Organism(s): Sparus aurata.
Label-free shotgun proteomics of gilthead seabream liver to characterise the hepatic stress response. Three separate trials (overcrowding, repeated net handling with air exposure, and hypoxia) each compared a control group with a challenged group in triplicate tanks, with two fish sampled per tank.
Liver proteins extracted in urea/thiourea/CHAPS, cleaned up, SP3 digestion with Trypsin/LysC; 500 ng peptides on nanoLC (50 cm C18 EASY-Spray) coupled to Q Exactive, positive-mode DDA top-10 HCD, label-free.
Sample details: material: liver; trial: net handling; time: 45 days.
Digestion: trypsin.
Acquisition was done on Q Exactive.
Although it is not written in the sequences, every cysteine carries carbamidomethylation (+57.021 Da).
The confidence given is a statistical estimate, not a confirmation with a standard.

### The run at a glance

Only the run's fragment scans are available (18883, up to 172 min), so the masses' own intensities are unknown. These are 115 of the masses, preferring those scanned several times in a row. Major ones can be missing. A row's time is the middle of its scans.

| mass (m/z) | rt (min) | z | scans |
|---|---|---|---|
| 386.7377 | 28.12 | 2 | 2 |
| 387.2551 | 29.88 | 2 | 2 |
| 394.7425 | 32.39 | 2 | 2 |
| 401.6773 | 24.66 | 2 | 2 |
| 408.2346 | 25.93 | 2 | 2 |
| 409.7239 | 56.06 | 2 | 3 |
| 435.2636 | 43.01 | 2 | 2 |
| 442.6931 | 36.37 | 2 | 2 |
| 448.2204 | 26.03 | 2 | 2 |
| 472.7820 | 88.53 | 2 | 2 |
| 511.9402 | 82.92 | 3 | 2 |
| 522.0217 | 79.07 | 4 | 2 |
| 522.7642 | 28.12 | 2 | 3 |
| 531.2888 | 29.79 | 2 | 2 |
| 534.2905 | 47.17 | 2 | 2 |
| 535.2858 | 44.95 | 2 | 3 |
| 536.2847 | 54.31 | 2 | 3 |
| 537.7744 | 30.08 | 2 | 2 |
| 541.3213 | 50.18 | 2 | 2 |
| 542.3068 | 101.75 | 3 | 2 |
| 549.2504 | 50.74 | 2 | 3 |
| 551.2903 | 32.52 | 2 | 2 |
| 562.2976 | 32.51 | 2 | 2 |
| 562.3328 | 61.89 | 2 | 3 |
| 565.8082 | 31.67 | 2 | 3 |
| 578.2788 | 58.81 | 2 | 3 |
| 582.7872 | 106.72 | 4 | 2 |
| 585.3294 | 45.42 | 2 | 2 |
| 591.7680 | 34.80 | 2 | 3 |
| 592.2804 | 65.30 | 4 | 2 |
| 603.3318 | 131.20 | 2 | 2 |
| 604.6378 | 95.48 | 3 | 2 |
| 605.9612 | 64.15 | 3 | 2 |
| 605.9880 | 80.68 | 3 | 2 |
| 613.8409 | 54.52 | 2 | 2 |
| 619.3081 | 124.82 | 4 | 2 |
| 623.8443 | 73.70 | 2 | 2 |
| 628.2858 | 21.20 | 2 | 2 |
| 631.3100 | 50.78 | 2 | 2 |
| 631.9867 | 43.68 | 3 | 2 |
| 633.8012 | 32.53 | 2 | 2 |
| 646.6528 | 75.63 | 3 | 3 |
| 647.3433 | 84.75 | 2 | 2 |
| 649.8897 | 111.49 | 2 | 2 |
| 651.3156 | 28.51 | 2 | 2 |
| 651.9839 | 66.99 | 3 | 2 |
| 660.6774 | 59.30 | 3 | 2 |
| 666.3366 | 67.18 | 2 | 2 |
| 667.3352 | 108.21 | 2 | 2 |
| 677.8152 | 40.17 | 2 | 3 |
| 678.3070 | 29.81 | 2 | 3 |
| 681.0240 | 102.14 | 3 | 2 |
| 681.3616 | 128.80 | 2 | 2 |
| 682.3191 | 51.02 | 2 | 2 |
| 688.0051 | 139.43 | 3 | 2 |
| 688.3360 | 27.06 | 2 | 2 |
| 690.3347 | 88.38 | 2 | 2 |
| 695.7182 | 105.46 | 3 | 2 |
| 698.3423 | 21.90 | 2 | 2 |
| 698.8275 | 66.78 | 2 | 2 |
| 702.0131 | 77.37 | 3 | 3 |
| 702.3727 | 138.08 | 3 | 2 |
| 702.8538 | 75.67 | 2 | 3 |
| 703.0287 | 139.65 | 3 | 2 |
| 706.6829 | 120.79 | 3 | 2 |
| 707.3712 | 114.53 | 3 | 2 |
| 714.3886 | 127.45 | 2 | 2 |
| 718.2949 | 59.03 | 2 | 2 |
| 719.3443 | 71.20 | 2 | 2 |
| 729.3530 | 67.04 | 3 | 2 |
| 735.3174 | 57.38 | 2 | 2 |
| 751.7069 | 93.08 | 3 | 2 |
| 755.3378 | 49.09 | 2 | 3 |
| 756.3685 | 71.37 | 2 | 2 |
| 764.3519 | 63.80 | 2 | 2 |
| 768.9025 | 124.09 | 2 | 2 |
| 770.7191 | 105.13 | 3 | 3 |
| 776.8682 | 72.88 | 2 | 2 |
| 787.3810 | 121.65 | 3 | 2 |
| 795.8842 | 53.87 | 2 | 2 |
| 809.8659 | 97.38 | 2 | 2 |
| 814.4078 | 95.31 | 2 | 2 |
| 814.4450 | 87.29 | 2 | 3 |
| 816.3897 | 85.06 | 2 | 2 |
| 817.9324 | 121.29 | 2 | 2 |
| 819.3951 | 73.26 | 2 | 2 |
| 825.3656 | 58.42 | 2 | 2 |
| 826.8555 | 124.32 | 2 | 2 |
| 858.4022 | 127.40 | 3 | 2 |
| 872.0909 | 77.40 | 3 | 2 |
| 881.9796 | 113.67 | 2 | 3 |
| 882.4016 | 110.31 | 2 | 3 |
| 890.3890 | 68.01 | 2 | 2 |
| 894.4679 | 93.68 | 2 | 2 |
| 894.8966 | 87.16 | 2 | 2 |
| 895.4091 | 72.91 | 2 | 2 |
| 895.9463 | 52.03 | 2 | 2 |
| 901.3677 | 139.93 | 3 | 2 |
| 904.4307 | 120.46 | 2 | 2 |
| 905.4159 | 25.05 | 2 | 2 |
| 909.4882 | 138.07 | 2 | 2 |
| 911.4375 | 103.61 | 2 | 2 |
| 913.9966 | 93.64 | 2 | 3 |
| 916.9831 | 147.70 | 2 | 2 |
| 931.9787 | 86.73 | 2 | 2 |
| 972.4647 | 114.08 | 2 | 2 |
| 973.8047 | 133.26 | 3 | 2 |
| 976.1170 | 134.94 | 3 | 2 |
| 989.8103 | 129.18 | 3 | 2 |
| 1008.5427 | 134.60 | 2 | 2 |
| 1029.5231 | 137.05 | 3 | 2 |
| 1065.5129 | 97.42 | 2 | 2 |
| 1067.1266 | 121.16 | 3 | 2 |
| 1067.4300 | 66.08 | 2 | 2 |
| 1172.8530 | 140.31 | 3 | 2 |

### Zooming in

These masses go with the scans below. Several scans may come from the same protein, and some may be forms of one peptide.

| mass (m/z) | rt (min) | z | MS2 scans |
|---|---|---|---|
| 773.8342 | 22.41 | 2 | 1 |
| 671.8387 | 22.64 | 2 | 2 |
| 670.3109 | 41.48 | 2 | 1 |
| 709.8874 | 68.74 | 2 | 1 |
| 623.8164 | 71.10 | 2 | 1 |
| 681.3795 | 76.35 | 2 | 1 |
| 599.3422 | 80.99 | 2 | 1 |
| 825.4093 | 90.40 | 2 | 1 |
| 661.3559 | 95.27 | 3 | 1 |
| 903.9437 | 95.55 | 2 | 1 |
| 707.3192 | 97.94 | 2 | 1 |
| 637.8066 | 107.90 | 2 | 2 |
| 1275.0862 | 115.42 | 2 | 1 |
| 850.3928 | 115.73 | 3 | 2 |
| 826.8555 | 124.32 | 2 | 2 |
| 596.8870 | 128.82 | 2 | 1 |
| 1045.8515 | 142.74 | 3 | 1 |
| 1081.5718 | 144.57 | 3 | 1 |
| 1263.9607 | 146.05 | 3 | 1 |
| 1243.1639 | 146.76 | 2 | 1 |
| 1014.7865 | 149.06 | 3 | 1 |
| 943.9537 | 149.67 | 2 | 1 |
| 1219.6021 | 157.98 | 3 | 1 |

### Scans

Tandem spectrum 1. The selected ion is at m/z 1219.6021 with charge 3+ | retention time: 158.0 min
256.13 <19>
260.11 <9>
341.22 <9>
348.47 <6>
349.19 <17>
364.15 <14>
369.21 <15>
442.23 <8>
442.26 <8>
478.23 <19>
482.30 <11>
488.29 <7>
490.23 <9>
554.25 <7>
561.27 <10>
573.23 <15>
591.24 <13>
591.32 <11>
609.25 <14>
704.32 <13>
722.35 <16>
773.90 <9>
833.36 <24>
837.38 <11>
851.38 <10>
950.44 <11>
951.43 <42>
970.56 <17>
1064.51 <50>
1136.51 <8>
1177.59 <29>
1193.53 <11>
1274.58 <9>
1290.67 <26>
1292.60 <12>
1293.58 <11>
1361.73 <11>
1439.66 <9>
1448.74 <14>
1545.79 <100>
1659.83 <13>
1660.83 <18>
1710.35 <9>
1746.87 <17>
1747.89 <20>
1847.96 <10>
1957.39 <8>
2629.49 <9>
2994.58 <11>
Ranked matches:
1) TFDSSALEVDAGVFAMGLVSNPSALLINDMLEMAK 0.99
Interpreted peaks:
256.13	int PSA
260.11	int AMG
341.22	int LIN
349.19	y3
364.15	b3
369.21	int PSAL
478.23	y4
482.30	int PSALL
591.24	b6-H2O
591.32	y5
609.25	b6
704.32	b7-H2O
833.36	b8-H2O
837.38	y7
851.38	b8
950.44	b9
951.43	y8
1064.51	y9
1136.51	b11
1177.59	y10
1193.53	b12
1274.58	b13-H2O
1290.67	y11
1292.60	b13
1439.66	b14
1448.74	y13
1545.79	y14
1659.83	y15
1660.83	y15 M+1
1746.87	y16

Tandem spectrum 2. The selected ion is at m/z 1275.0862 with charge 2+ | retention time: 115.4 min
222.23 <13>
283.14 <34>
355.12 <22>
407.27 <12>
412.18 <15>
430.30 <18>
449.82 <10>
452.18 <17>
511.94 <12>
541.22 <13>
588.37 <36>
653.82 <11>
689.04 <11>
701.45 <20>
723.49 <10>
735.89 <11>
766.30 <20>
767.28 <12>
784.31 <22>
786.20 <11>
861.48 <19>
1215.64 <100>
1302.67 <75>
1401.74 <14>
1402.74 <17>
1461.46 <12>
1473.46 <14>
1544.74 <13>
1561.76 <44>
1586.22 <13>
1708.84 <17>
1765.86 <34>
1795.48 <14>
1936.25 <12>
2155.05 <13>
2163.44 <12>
Ranked matches:
1) EENPANEGFCVSPQECLGTGLLK 0.99
Interpreted peaks:
283.14	int NPA
355.12	b3-H2O
412.18	int ENPA
430.30	y4
452.18	b4-H2O
541.22	b5
588.37	y6
701.45	y7
766.30	b7-H2O
767.28	b7-NH3
784.31	b7
861.48	y8
1215.64	y11
1302.67	y12
1401.74	y13
1402.74	y13 M+1
1544.74	y14-NH3
1561.76	y14
1708.84	y15
1765.86	y16

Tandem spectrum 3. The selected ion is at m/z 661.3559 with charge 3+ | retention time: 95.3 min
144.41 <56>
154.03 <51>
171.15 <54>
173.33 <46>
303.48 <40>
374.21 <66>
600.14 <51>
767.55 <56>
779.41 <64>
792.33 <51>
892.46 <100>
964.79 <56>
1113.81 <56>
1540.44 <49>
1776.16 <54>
Ranked matches:
1) VVPEERLEEETLAIAQR 0.60
Interpreted peaks:
171.15	a2
374.21	y3
779.41	y13^2
892.46	y15^2

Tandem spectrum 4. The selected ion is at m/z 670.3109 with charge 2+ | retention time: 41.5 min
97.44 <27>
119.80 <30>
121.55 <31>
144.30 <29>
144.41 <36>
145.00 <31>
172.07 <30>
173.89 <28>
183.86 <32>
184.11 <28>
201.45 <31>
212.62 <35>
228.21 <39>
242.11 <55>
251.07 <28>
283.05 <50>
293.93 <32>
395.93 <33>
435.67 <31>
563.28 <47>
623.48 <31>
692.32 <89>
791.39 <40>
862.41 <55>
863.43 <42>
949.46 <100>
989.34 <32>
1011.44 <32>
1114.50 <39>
Ranked matches:
1) ASTMSAVESATER 0.90
Interpreted peaks:
242.11	b3-H2O
563.28	y5
692.32	y6
791.39	y7
949.46	y9

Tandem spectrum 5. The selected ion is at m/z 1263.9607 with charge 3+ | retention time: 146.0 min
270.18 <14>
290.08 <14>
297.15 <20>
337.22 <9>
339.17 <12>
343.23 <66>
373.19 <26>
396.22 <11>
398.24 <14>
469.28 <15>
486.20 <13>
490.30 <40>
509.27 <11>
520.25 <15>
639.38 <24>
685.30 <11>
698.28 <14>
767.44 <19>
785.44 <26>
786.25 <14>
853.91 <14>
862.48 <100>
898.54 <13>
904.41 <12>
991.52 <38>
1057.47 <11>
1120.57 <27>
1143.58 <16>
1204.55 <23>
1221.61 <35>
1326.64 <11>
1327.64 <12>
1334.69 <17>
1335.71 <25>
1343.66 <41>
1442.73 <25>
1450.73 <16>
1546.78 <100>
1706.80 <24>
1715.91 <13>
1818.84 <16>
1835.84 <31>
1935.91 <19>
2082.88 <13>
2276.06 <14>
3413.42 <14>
Ranked matches:
1) GVLQAGLQDNFAEVQVSVVECPDLTEEPFQFPVK 0.99
Interpreted peaks:
270.18	b3
290.08	int EC
343.23	y3
373.19	int PFQ
398.24	b4
469.28	b5
486.20	int VECP
490.30	y4
509.27	b6-NH3
520.25	int PFQF
639.38	b7
685.30	int PDLTEE
767.44	b8
853.91	y14^2
862.48	y7
991.52	y8
1120.57	y9
1143.58	b11
1221.61	y10
1326.64	b13-NH3
1327.64	b13-NH3 M+1
1334.69	y11
1335.71	y11 M+1
1343.66	b13
1442.73	b14
1546.78	y13
1706.80	y14
1818.84	y15-NH3
1835.84	y15

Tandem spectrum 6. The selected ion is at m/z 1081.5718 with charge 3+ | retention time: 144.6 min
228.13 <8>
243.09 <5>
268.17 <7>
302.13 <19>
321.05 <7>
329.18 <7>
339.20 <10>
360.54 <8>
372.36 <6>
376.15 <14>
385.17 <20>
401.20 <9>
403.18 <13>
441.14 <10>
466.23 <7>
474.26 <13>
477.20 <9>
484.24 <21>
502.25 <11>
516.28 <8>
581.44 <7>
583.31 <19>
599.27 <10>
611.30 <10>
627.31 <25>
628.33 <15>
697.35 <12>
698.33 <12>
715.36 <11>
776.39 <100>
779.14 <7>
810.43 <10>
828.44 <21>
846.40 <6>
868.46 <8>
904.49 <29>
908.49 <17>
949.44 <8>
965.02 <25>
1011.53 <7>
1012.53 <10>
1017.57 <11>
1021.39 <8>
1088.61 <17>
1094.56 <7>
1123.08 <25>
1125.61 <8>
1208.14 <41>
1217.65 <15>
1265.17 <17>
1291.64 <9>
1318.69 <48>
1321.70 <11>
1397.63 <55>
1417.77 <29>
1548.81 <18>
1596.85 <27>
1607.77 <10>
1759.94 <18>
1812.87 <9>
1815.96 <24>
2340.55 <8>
Ranked matches:
1) SISDVVNIGIGGSDLGPLMVTEALKPYSAGGPK 0.99
Interpreted peaks:
228.13	int NI
268.17	int LGP
302.13	int SDV
385.17	b4-H2O
401.20	int SDVV
403.18	b4
474.26	a5
484.24	b5-H2O
502.25	b5
516.28	y6
583.31	b6-H2O
697.35	b7-H2O
698.33	b7-NH3
715.36	b7
776.39	y8
810.43	b8-H2O
828.44	b8
904.49	y9
908.49	y18^2
965.02	y19^2
1017.57	y10
1088.61	y11
1094.56	y22^2
1123.08	y23^2
1208.14	y25^2
1217.65	y12
1318.69	y13
1321.70	y27^2
1417.77	y14
1548.81	y15
1815.96	y18

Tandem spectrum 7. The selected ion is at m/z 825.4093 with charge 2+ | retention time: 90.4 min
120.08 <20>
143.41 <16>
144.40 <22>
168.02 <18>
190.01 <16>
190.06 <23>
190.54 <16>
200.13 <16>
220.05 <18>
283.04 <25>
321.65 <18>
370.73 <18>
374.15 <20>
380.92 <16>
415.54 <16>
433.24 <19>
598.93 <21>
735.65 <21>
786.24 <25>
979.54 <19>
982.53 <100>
Ranked matches:
1) GGMGAFFPTLTHTGGAK 0.60
Interpreted peaks:
120.08	immonium F
374.15	b5
433.24	y5
982.53	y10

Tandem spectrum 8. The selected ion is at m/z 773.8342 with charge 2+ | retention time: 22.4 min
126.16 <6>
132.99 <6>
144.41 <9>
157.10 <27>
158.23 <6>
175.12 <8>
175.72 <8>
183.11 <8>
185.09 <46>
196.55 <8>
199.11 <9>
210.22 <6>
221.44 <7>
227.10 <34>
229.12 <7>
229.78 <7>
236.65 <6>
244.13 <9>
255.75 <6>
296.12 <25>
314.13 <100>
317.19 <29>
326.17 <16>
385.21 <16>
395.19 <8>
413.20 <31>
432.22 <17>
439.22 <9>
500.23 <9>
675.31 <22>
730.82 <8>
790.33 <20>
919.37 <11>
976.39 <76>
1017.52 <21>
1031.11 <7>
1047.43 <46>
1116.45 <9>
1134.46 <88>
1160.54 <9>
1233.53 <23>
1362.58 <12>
Ranked matches:
1) SPEVSAGEDQDDAAR 0.99
Interpreted peaks:
157.10	a2
175.12	y1
185.09	b2
199.11	int PE-CO
227.10	int PE
229.12	int EV
296.12	b3-H2O
314.13	b3
317.19	y3
326.17	int PEV
385.21	a4
395.19	b4-H2O
413.20	b4
432.22	y4
500.23	b5
675.31	y6
790.33	y7
919.37	y8
976.39	y9
1047.43	y10
1116.45	y11-H2O
1134.46	y11
1233.53	y12
1362.58	y13

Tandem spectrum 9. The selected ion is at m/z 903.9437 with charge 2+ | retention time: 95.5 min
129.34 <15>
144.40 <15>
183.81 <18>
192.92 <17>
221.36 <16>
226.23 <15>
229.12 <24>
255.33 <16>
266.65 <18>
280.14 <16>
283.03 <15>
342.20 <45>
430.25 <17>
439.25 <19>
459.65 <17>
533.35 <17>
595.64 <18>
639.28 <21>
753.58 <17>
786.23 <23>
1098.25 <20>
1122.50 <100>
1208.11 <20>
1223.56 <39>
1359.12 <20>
Ranked matches:
1) LDLIETPESAVCSSASK 0.90
Interpreted peaks:
229.12	b2
342.20	b3
639.28	y6
1122.50	y11
1223.56	y12

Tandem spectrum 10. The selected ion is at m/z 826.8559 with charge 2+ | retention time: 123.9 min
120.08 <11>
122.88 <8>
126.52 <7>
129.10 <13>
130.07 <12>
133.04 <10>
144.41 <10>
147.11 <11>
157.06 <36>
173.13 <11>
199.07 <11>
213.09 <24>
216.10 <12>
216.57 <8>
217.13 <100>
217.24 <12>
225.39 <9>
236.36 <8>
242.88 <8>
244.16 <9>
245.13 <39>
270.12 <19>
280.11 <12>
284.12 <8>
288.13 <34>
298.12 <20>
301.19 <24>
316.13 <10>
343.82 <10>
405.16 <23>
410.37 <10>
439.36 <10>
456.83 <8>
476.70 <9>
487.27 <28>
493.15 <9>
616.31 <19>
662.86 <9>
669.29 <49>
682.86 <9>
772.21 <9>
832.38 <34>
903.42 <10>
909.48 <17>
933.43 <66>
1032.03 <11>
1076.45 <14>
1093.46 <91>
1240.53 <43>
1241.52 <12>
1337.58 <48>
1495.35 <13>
Ranked matches:
1) EWPFCTTDEWGPK 0.99
Interpreted peaks:
120.08	immonium F
129.10	y1-H2O
133.04	immonium C(cam)
147.11	y1
217.13	int PF-CO
244.16	y2
245.13	int PF
288.13	a2
298.12	b2-H2O
301.19	y3
316.13	b2
405.16	int PFC
487.27	y4
616.31	y5
669.29	y11^2
832.38	y7
933.43	y8
1076.45	y9-NH3
1093.46	y9
1240.53	y10
1337.58	y11

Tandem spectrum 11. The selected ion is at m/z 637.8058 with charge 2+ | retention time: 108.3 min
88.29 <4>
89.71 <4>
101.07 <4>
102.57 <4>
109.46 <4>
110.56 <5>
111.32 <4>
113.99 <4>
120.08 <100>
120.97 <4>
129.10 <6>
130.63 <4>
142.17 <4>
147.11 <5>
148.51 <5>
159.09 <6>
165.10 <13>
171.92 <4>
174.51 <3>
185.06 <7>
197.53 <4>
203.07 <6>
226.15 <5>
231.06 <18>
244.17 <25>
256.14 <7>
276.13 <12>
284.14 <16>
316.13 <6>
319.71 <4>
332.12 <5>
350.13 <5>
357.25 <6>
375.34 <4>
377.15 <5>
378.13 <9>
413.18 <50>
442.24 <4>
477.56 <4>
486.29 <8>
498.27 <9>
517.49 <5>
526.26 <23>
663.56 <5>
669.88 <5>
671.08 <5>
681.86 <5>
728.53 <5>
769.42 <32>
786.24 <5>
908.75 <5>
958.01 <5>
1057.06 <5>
Ranked matches:
1) DDFQPWEIPK 0.99
Interpreted peaks:
101.07	immonium Q
120.08	immonium F
129.10	y1-H2O
147.11	y1
159.09	immonium W
203.07	a2
226.15	y2-H2O
231.06	b2
244.17	y2
256.14	int PW-CO
276.13	int FQ
284.14	int PW
316.13	int WE
350.13	a3
357.25	y3
378.13	b3
413.18	int PWE
486.29	y4
526.26	int PWEI
769.42	y6

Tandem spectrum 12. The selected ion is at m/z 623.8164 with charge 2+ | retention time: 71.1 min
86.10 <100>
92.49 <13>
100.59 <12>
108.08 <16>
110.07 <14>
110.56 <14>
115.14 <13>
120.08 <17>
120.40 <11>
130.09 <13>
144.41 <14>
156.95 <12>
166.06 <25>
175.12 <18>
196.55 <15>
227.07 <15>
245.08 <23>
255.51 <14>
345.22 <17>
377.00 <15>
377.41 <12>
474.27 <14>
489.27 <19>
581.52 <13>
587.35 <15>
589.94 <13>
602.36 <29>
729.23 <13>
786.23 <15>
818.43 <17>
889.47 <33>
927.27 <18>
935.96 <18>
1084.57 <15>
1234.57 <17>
Ranked matches:
1) EDIATDISLNR 0.99
Interpreted peaks:
86.10	immonium L/I
175.12	y1
227.07	b2-H2O
245.08	b2
489.27	y4
602.36	y5
818.43	y7
889.47	y8

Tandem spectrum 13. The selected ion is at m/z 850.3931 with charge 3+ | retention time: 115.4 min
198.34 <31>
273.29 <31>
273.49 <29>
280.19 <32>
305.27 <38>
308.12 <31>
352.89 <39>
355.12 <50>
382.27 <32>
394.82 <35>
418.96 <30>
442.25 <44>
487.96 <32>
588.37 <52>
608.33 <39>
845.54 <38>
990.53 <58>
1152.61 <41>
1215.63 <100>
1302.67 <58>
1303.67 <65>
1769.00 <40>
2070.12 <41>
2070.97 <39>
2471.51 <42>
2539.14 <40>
The same neutral mass as scan 2, in a different charge state and at about the same time. Shared peaks include scan 2's y6, y11 and y12.
Ranked matches:
1) EENPANEGFCVSPQECLGTGLLK 0.60
Interpreted peaks:
355.12	b3-H2O
588.37	y6
608.33	y11^2
990.53	y9
1215.63	y11
1302.67	y12
1303.67	y12 M+1

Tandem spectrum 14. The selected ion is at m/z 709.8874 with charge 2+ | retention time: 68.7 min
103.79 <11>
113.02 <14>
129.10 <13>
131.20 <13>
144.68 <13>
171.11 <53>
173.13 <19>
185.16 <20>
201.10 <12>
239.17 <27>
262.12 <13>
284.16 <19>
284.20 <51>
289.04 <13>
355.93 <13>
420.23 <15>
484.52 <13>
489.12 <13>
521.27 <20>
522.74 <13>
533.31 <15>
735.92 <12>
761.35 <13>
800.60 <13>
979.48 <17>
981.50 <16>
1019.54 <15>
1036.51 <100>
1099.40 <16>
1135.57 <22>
Ranked matches:
1) VAIVGGGSSGLTCIK 0.90
Interpreted peaks:
129.10	y1-H2O
171.11	b2
284.20	b3
420.23	y3
521.27	y4
979.48	y10
1036.51	y11
1135.57	y12

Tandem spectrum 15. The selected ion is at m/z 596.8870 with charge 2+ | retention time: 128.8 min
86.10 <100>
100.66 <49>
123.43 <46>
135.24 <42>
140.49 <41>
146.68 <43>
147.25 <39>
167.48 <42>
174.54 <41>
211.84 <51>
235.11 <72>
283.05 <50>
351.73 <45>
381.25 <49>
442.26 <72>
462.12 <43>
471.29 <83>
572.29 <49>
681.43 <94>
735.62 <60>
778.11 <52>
Ranked matches:
1) LTIAIPLPLGGK 0.60
Interpreted peaks:
86.10	immonium L/I
381.25	b4-H2O
471.29	y5
681.43	y7

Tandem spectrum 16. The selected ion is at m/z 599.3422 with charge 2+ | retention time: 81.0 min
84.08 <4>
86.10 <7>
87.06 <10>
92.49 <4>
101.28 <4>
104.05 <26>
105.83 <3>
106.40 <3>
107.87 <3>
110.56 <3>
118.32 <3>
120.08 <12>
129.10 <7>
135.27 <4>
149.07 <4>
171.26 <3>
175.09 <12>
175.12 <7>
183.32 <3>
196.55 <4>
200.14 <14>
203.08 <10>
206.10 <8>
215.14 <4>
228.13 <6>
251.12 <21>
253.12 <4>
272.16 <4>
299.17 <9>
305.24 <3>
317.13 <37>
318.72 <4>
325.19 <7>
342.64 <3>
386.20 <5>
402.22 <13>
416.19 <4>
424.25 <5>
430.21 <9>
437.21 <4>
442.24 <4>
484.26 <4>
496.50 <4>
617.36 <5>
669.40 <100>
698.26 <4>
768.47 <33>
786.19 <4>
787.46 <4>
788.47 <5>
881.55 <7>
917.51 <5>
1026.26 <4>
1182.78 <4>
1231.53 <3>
Ranked matches:
1) MANIVPLNVAR 0.99
Interpreted peaks:
86.10	immonium L/I
87.06	immonium N
104.05	immonium M
175.09	a2
175.12	y1
200.14	int NI-CO
203.08	b2
228.13	int NI
299.17	int ANI
317.13	b3
325.19	int PLN
402.22	a4
424.25	int NIVP
430.21	b4
442.24	y4-NH3
669.40	y6
768.47	y7
881.55	y8

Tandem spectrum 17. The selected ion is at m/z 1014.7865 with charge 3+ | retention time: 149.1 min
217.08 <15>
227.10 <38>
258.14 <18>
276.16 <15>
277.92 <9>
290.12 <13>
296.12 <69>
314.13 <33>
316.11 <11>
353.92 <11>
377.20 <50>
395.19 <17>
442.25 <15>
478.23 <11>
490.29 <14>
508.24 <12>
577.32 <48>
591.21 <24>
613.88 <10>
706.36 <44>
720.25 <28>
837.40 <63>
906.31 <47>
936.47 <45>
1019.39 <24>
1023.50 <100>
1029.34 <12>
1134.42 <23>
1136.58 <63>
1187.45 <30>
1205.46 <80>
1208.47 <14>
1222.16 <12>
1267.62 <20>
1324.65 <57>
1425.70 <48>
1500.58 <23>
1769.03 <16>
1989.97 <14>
Ranked matches:
1) TDMGGEEGEIDAPESVTGMLSVMESLTEK 0.99
Interpreted peaks:
217.08	b2
227.10	int PE
258.14	y2-H2O
276.16	y2
290.12	int TGM
296.12	int PES-H2O
314.13	int PES
316.11	int GEE
377.20	y3
490.29	y4
577.32	y5
591.21	b6
706.36	y6
720.25	b7
837.40	y7
906.31	b9
936.47	y8
1019.39	b10
1023.50	y9
1134.42	b11
1136.58	y10
1187.45	b12-H2O
1205.46	b12
1267.62	y11
1324.65	y12
1425.70	y13
1500.58	b15-H2O

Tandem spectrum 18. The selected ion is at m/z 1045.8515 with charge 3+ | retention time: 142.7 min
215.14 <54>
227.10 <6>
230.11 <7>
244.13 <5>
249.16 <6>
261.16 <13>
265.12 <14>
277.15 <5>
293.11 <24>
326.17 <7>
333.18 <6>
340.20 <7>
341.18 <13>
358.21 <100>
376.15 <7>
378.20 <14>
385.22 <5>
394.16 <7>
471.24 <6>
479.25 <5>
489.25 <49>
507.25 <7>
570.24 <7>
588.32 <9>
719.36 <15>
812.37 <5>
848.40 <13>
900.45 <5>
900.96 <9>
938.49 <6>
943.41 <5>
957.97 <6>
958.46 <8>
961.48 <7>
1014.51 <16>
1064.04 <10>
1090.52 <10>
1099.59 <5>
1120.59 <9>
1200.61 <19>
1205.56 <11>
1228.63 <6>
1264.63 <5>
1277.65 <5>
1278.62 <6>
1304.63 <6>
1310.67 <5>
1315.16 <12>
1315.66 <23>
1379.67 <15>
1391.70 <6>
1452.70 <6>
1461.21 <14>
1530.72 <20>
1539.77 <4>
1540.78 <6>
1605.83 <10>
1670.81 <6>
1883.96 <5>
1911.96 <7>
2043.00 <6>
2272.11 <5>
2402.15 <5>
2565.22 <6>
Ranked matches:
1) TLYETQCLVLDR[Methyl]VPEVDEIEMVMPNK 0.85
Interpreted peaks:
215.14	b2
227.10	int PE
230.11	int TQ
244.13	y2-NH3
249.16	int LY-CO
261.16	y2
265.12	int YE-CO
277.15	int LY
293.11	int YE
326.17	int VPE
340.20	y3-H2O
341.18	y3-NH3
358.21	y3
376.15	int YET-H2O
378.20	b3
385.22	int DR[Methyl]V
394.16	int YET
471.24	y4-H2O
479.25	a4
489.25	y4
507.25	b4
570.24	int PEVDE
588.32	y5
719.36	y6
848.40	y7
900.45	y15^2
900.96	y15^2 M+1
957.97	y16^2
958.46	y16^2 M+1
961.48	y8
1014.51	y17^2
1064.04	y18^2
1090.52	y9
1120.59	y19^2
1200.61	y20^2
1205.56	y10
1264.63	y21^2
1304.63	y11
1315.16	y22^2
1315.66	y22^2 M+1
1379.67	y23^2
1452.70	y24-NH3^2
1461.21	y24^2
1530.72	y13
1605.83	b13

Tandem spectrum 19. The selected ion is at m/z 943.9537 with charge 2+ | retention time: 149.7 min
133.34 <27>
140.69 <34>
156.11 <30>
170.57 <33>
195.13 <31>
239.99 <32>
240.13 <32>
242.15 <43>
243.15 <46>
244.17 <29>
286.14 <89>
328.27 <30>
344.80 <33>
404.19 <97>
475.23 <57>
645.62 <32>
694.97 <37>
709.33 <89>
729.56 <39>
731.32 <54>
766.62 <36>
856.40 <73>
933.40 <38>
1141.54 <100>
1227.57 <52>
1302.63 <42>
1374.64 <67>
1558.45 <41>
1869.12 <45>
Ranked matches:
1) GDLQVFEELFSFACPK 0.99
Interpreted peaks:
244.17	y2
286.14	b3
404.19	y3
475.23	y4
709.33	y6
856.40	y7
1227.57	y10
1374.64	y11

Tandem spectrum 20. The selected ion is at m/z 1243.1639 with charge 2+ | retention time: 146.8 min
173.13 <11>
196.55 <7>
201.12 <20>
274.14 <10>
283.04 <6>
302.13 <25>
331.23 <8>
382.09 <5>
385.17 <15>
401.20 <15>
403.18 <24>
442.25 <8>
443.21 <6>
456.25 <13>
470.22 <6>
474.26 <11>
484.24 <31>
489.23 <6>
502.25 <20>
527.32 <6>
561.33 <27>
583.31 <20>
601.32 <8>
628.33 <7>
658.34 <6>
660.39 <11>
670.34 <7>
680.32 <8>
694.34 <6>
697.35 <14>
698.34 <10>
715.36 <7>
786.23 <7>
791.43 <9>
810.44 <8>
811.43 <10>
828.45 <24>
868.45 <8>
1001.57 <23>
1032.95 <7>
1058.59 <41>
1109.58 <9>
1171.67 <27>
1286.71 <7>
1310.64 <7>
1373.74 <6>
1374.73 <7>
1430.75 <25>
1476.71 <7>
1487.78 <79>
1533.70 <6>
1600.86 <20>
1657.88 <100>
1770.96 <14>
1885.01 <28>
Relative to scan 6, the neutral mass is about 757.38 Da lighter. Shared peaks include scan 6's b4, b5, b7 and b8. Shifted by that mass: that scan's y11 to 331.23 (y3 here), y13 to 561.33 (y5 here), y14 to 660.39 (y6 here), y15 to 791.43 (y7 here), y18 to 1058.59 (y10 here).
Ranked matches:
1) SISDVVNIGIGGSDLGPLMVTEALK 0.99
Interpreted peaks:
173.13	a2
201.12	b2
302.13	int SDV
331.23	y3
385.17	b4-H2O
401.20	int SDVV
403.18	b4
474.26	a5
484.24	b5-H2O
502.25	b5
561.33	y5
583.31	b6-H2O
601.32	b6
660.39	y6
697.35	b7-H2O
698.34	b7-NH3
715.36	b7
791.43	y7
810.44	b8-H2O
811.43	b8-NH3
828.45	b8
1001.57	y9
1058.59	y10
1171.67	y11
1286.71	y12
1373.74	y13
1430.75	y14
1487.78	y15
1600.86	y16
1657.88	y17
1770.96	y18
1885.01	y19

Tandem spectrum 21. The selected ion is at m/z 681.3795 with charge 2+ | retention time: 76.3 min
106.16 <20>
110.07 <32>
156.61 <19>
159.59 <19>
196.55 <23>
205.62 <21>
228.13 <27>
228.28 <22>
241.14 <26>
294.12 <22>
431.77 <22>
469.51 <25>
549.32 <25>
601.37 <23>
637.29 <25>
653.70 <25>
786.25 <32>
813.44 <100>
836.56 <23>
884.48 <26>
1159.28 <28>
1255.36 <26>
Ranked matches:
1) VQLHAPDLAELR 0.90
Interpreted peaks:
110.07	immonium H
228.13	b2
549.32	b5
601.37	y5
813.44	y7
884.48	y8

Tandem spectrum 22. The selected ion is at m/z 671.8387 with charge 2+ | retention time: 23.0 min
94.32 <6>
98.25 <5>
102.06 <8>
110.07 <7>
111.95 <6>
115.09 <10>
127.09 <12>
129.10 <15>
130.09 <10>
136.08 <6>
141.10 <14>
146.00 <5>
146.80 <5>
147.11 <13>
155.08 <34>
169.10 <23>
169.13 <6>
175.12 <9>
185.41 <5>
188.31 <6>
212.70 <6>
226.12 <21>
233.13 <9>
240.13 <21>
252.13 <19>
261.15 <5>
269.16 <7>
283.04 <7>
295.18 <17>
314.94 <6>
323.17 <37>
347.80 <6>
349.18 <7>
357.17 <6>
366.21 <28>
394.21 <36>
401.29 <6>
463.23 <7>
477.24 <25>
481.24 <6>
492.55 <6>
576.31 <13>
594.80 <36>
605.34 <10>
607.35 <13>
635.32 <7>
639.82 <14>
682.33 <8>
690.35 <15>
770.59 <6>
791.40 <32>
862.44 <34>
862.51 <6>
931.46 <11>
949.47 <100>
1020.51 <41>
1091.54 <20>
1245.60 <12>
Ranked matches:
1) PGPAASATNVGASSR 0.99
Interpreted peaks:
127.09	a2
141.10	int PA-CO
155.08	b2
169.10	int PA
175.12	y1
226.12	int GPA
240.13	int PAA
252.13	b3
295.18	a4
323.17	b4
349.18	y3
366.21	a5
394.21	b5
463.23	b6-H2O
477.24	y5
481.24	b6
576.31	y6
594.80	y13^2
635.32	b8-H2O
690.35	y7
791.40	y8
862.44	y9
931.46	y10-H2O
949.47	y10
1020.51	y11
1091.54	y12
1245.60	y14

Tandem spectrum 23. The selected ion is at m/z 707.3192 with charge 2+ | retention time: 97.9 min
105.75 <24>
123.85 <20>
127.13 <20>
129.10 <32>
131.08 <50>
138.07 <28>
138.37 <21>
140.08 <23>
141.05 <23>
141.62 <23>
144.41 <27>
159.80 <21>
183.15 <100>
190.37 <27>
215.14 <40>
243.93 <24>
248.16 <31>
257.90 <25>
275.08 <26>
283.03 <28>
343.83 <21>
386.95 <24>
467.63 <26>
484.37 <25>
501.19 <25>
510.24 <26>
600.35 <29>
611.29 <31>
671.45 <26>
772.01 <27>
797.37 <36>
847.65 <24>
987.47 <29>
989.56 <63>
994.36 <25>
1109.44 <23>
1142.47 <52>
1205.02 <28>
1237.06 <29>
Ranked matches:
1) SAINCAWTMMTK 0.90
Interpreted peaks:
129.10	y1-H2O
131.08	a2
248.16	y2
510.24	y4
611.29	y5
797.37	y6
1142.47	y9

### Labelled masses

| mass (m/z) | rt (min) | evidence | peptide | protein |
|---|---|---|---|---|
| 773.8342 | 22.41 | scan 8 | SPEVSAGEDQDDAAR | Caldesmon 1b (A0A671WYI9) |
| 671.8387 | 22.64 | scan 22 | PGPAASATNVGASSR | SEC61B |
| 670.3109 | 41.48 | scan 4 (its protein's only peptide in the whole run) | ASTMSAVESATER | PYCR3 (rests on one peptide) |
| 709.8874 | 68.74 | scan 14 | VAIVGGGSSGLTCIK | a variant or close relative of Flavin-containing monooxygenase (A0A671V0K1) |
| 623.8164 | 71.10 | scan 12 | EDIATDISLNR | apobb.1 |
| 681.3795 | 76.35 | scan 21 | VQLHAPDLAELR | C11orf54 |
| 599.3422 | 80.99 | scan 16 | MANIVPLNVAR | Cytochrome P450 2J6-like (A0A671W4Q3) |
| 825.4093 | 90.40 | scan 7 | GGMGAFFPTLTHTGGAK (uncertain) | fga, if the peptide is right |
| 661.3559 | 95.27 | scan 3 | VVPEERLEEETLAIAQR (uncertain) | ECHDC3, if the peptide is right |
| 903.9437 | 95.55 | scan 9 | LDLIETPESAVCSSASK | Complement C3-like (A0A671YCL8) |
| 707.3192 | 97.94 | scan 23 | SAINCAWTMMTK | UCP1 |
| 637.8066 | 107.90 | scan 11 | DDFQPWEIPK | Ependymin-2-like (A0A671U347) |
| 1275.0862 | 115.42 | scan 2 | EENPANEGFCVSPQECLGTGLLK | Lysosome membrane protein 2-like (A0A671V3F1) |
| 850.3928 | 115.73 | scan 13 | EENPANEGFCVSPQECLGTGLLK (uncertain) | Lysosome membrane protein 2-like (A0A671V3F1), if the peptide is right |
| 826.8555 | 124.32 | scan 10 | EWPFCTTDEWGPK | fga |
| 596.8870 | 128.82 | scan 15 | LTIAIPLPLGGK (uncertain) | apobb.1, if the peptide is right |
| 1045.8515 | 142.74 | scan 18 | TLYETQCLVLDR[Methyl]VPEVDEIEMVMPNK | uox |
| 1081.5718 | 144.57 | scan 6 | SISDVVNIGIGGSDLGPLMVTEALKPYSAGGPK | GPI |
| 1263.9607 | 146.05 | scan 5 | GVLQAGLQDNFAEVQVSVVECPDLTEEPFQFPVK | C11orf54 |
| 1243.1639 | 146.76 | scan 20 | SISDVVNIGIGGSDLGPLMVTEALK | GPI |
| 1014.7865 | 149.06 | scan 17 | TDMGGEEGEIDAPESVTGMLSVMESLTEK | C-factor-like (A0A671YXL5) |
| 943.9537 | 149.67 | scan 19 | GDLQVFEELFSFACPK | EIF3L |
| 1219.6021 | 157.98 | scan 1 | TFDSSALEVDAGVFAMGLVSNPSALLINDMLEMAK | apobb.1 |

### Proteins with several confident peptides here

- Scans 1 and 12: 2 peptides of Vitellogenin domain-containing protein (apobb.1, A0A671W882). These scans cover residues 172-182 and 376-410 of its 3768 residues. Scan 15 may belong here too.
- Scans 5 and 21: 2 peptides of Chromosome 11 open reading frame 54 (C11orf54, A0A671U1P1). These scans cover residues 10-55 of its 319 residues.
- Scans 6 and 20: 2 peptides of Glucose-6-phosphate isomerase (GPI, A0A671TGH4). These scans cover residues 145-177 of its 557 residues.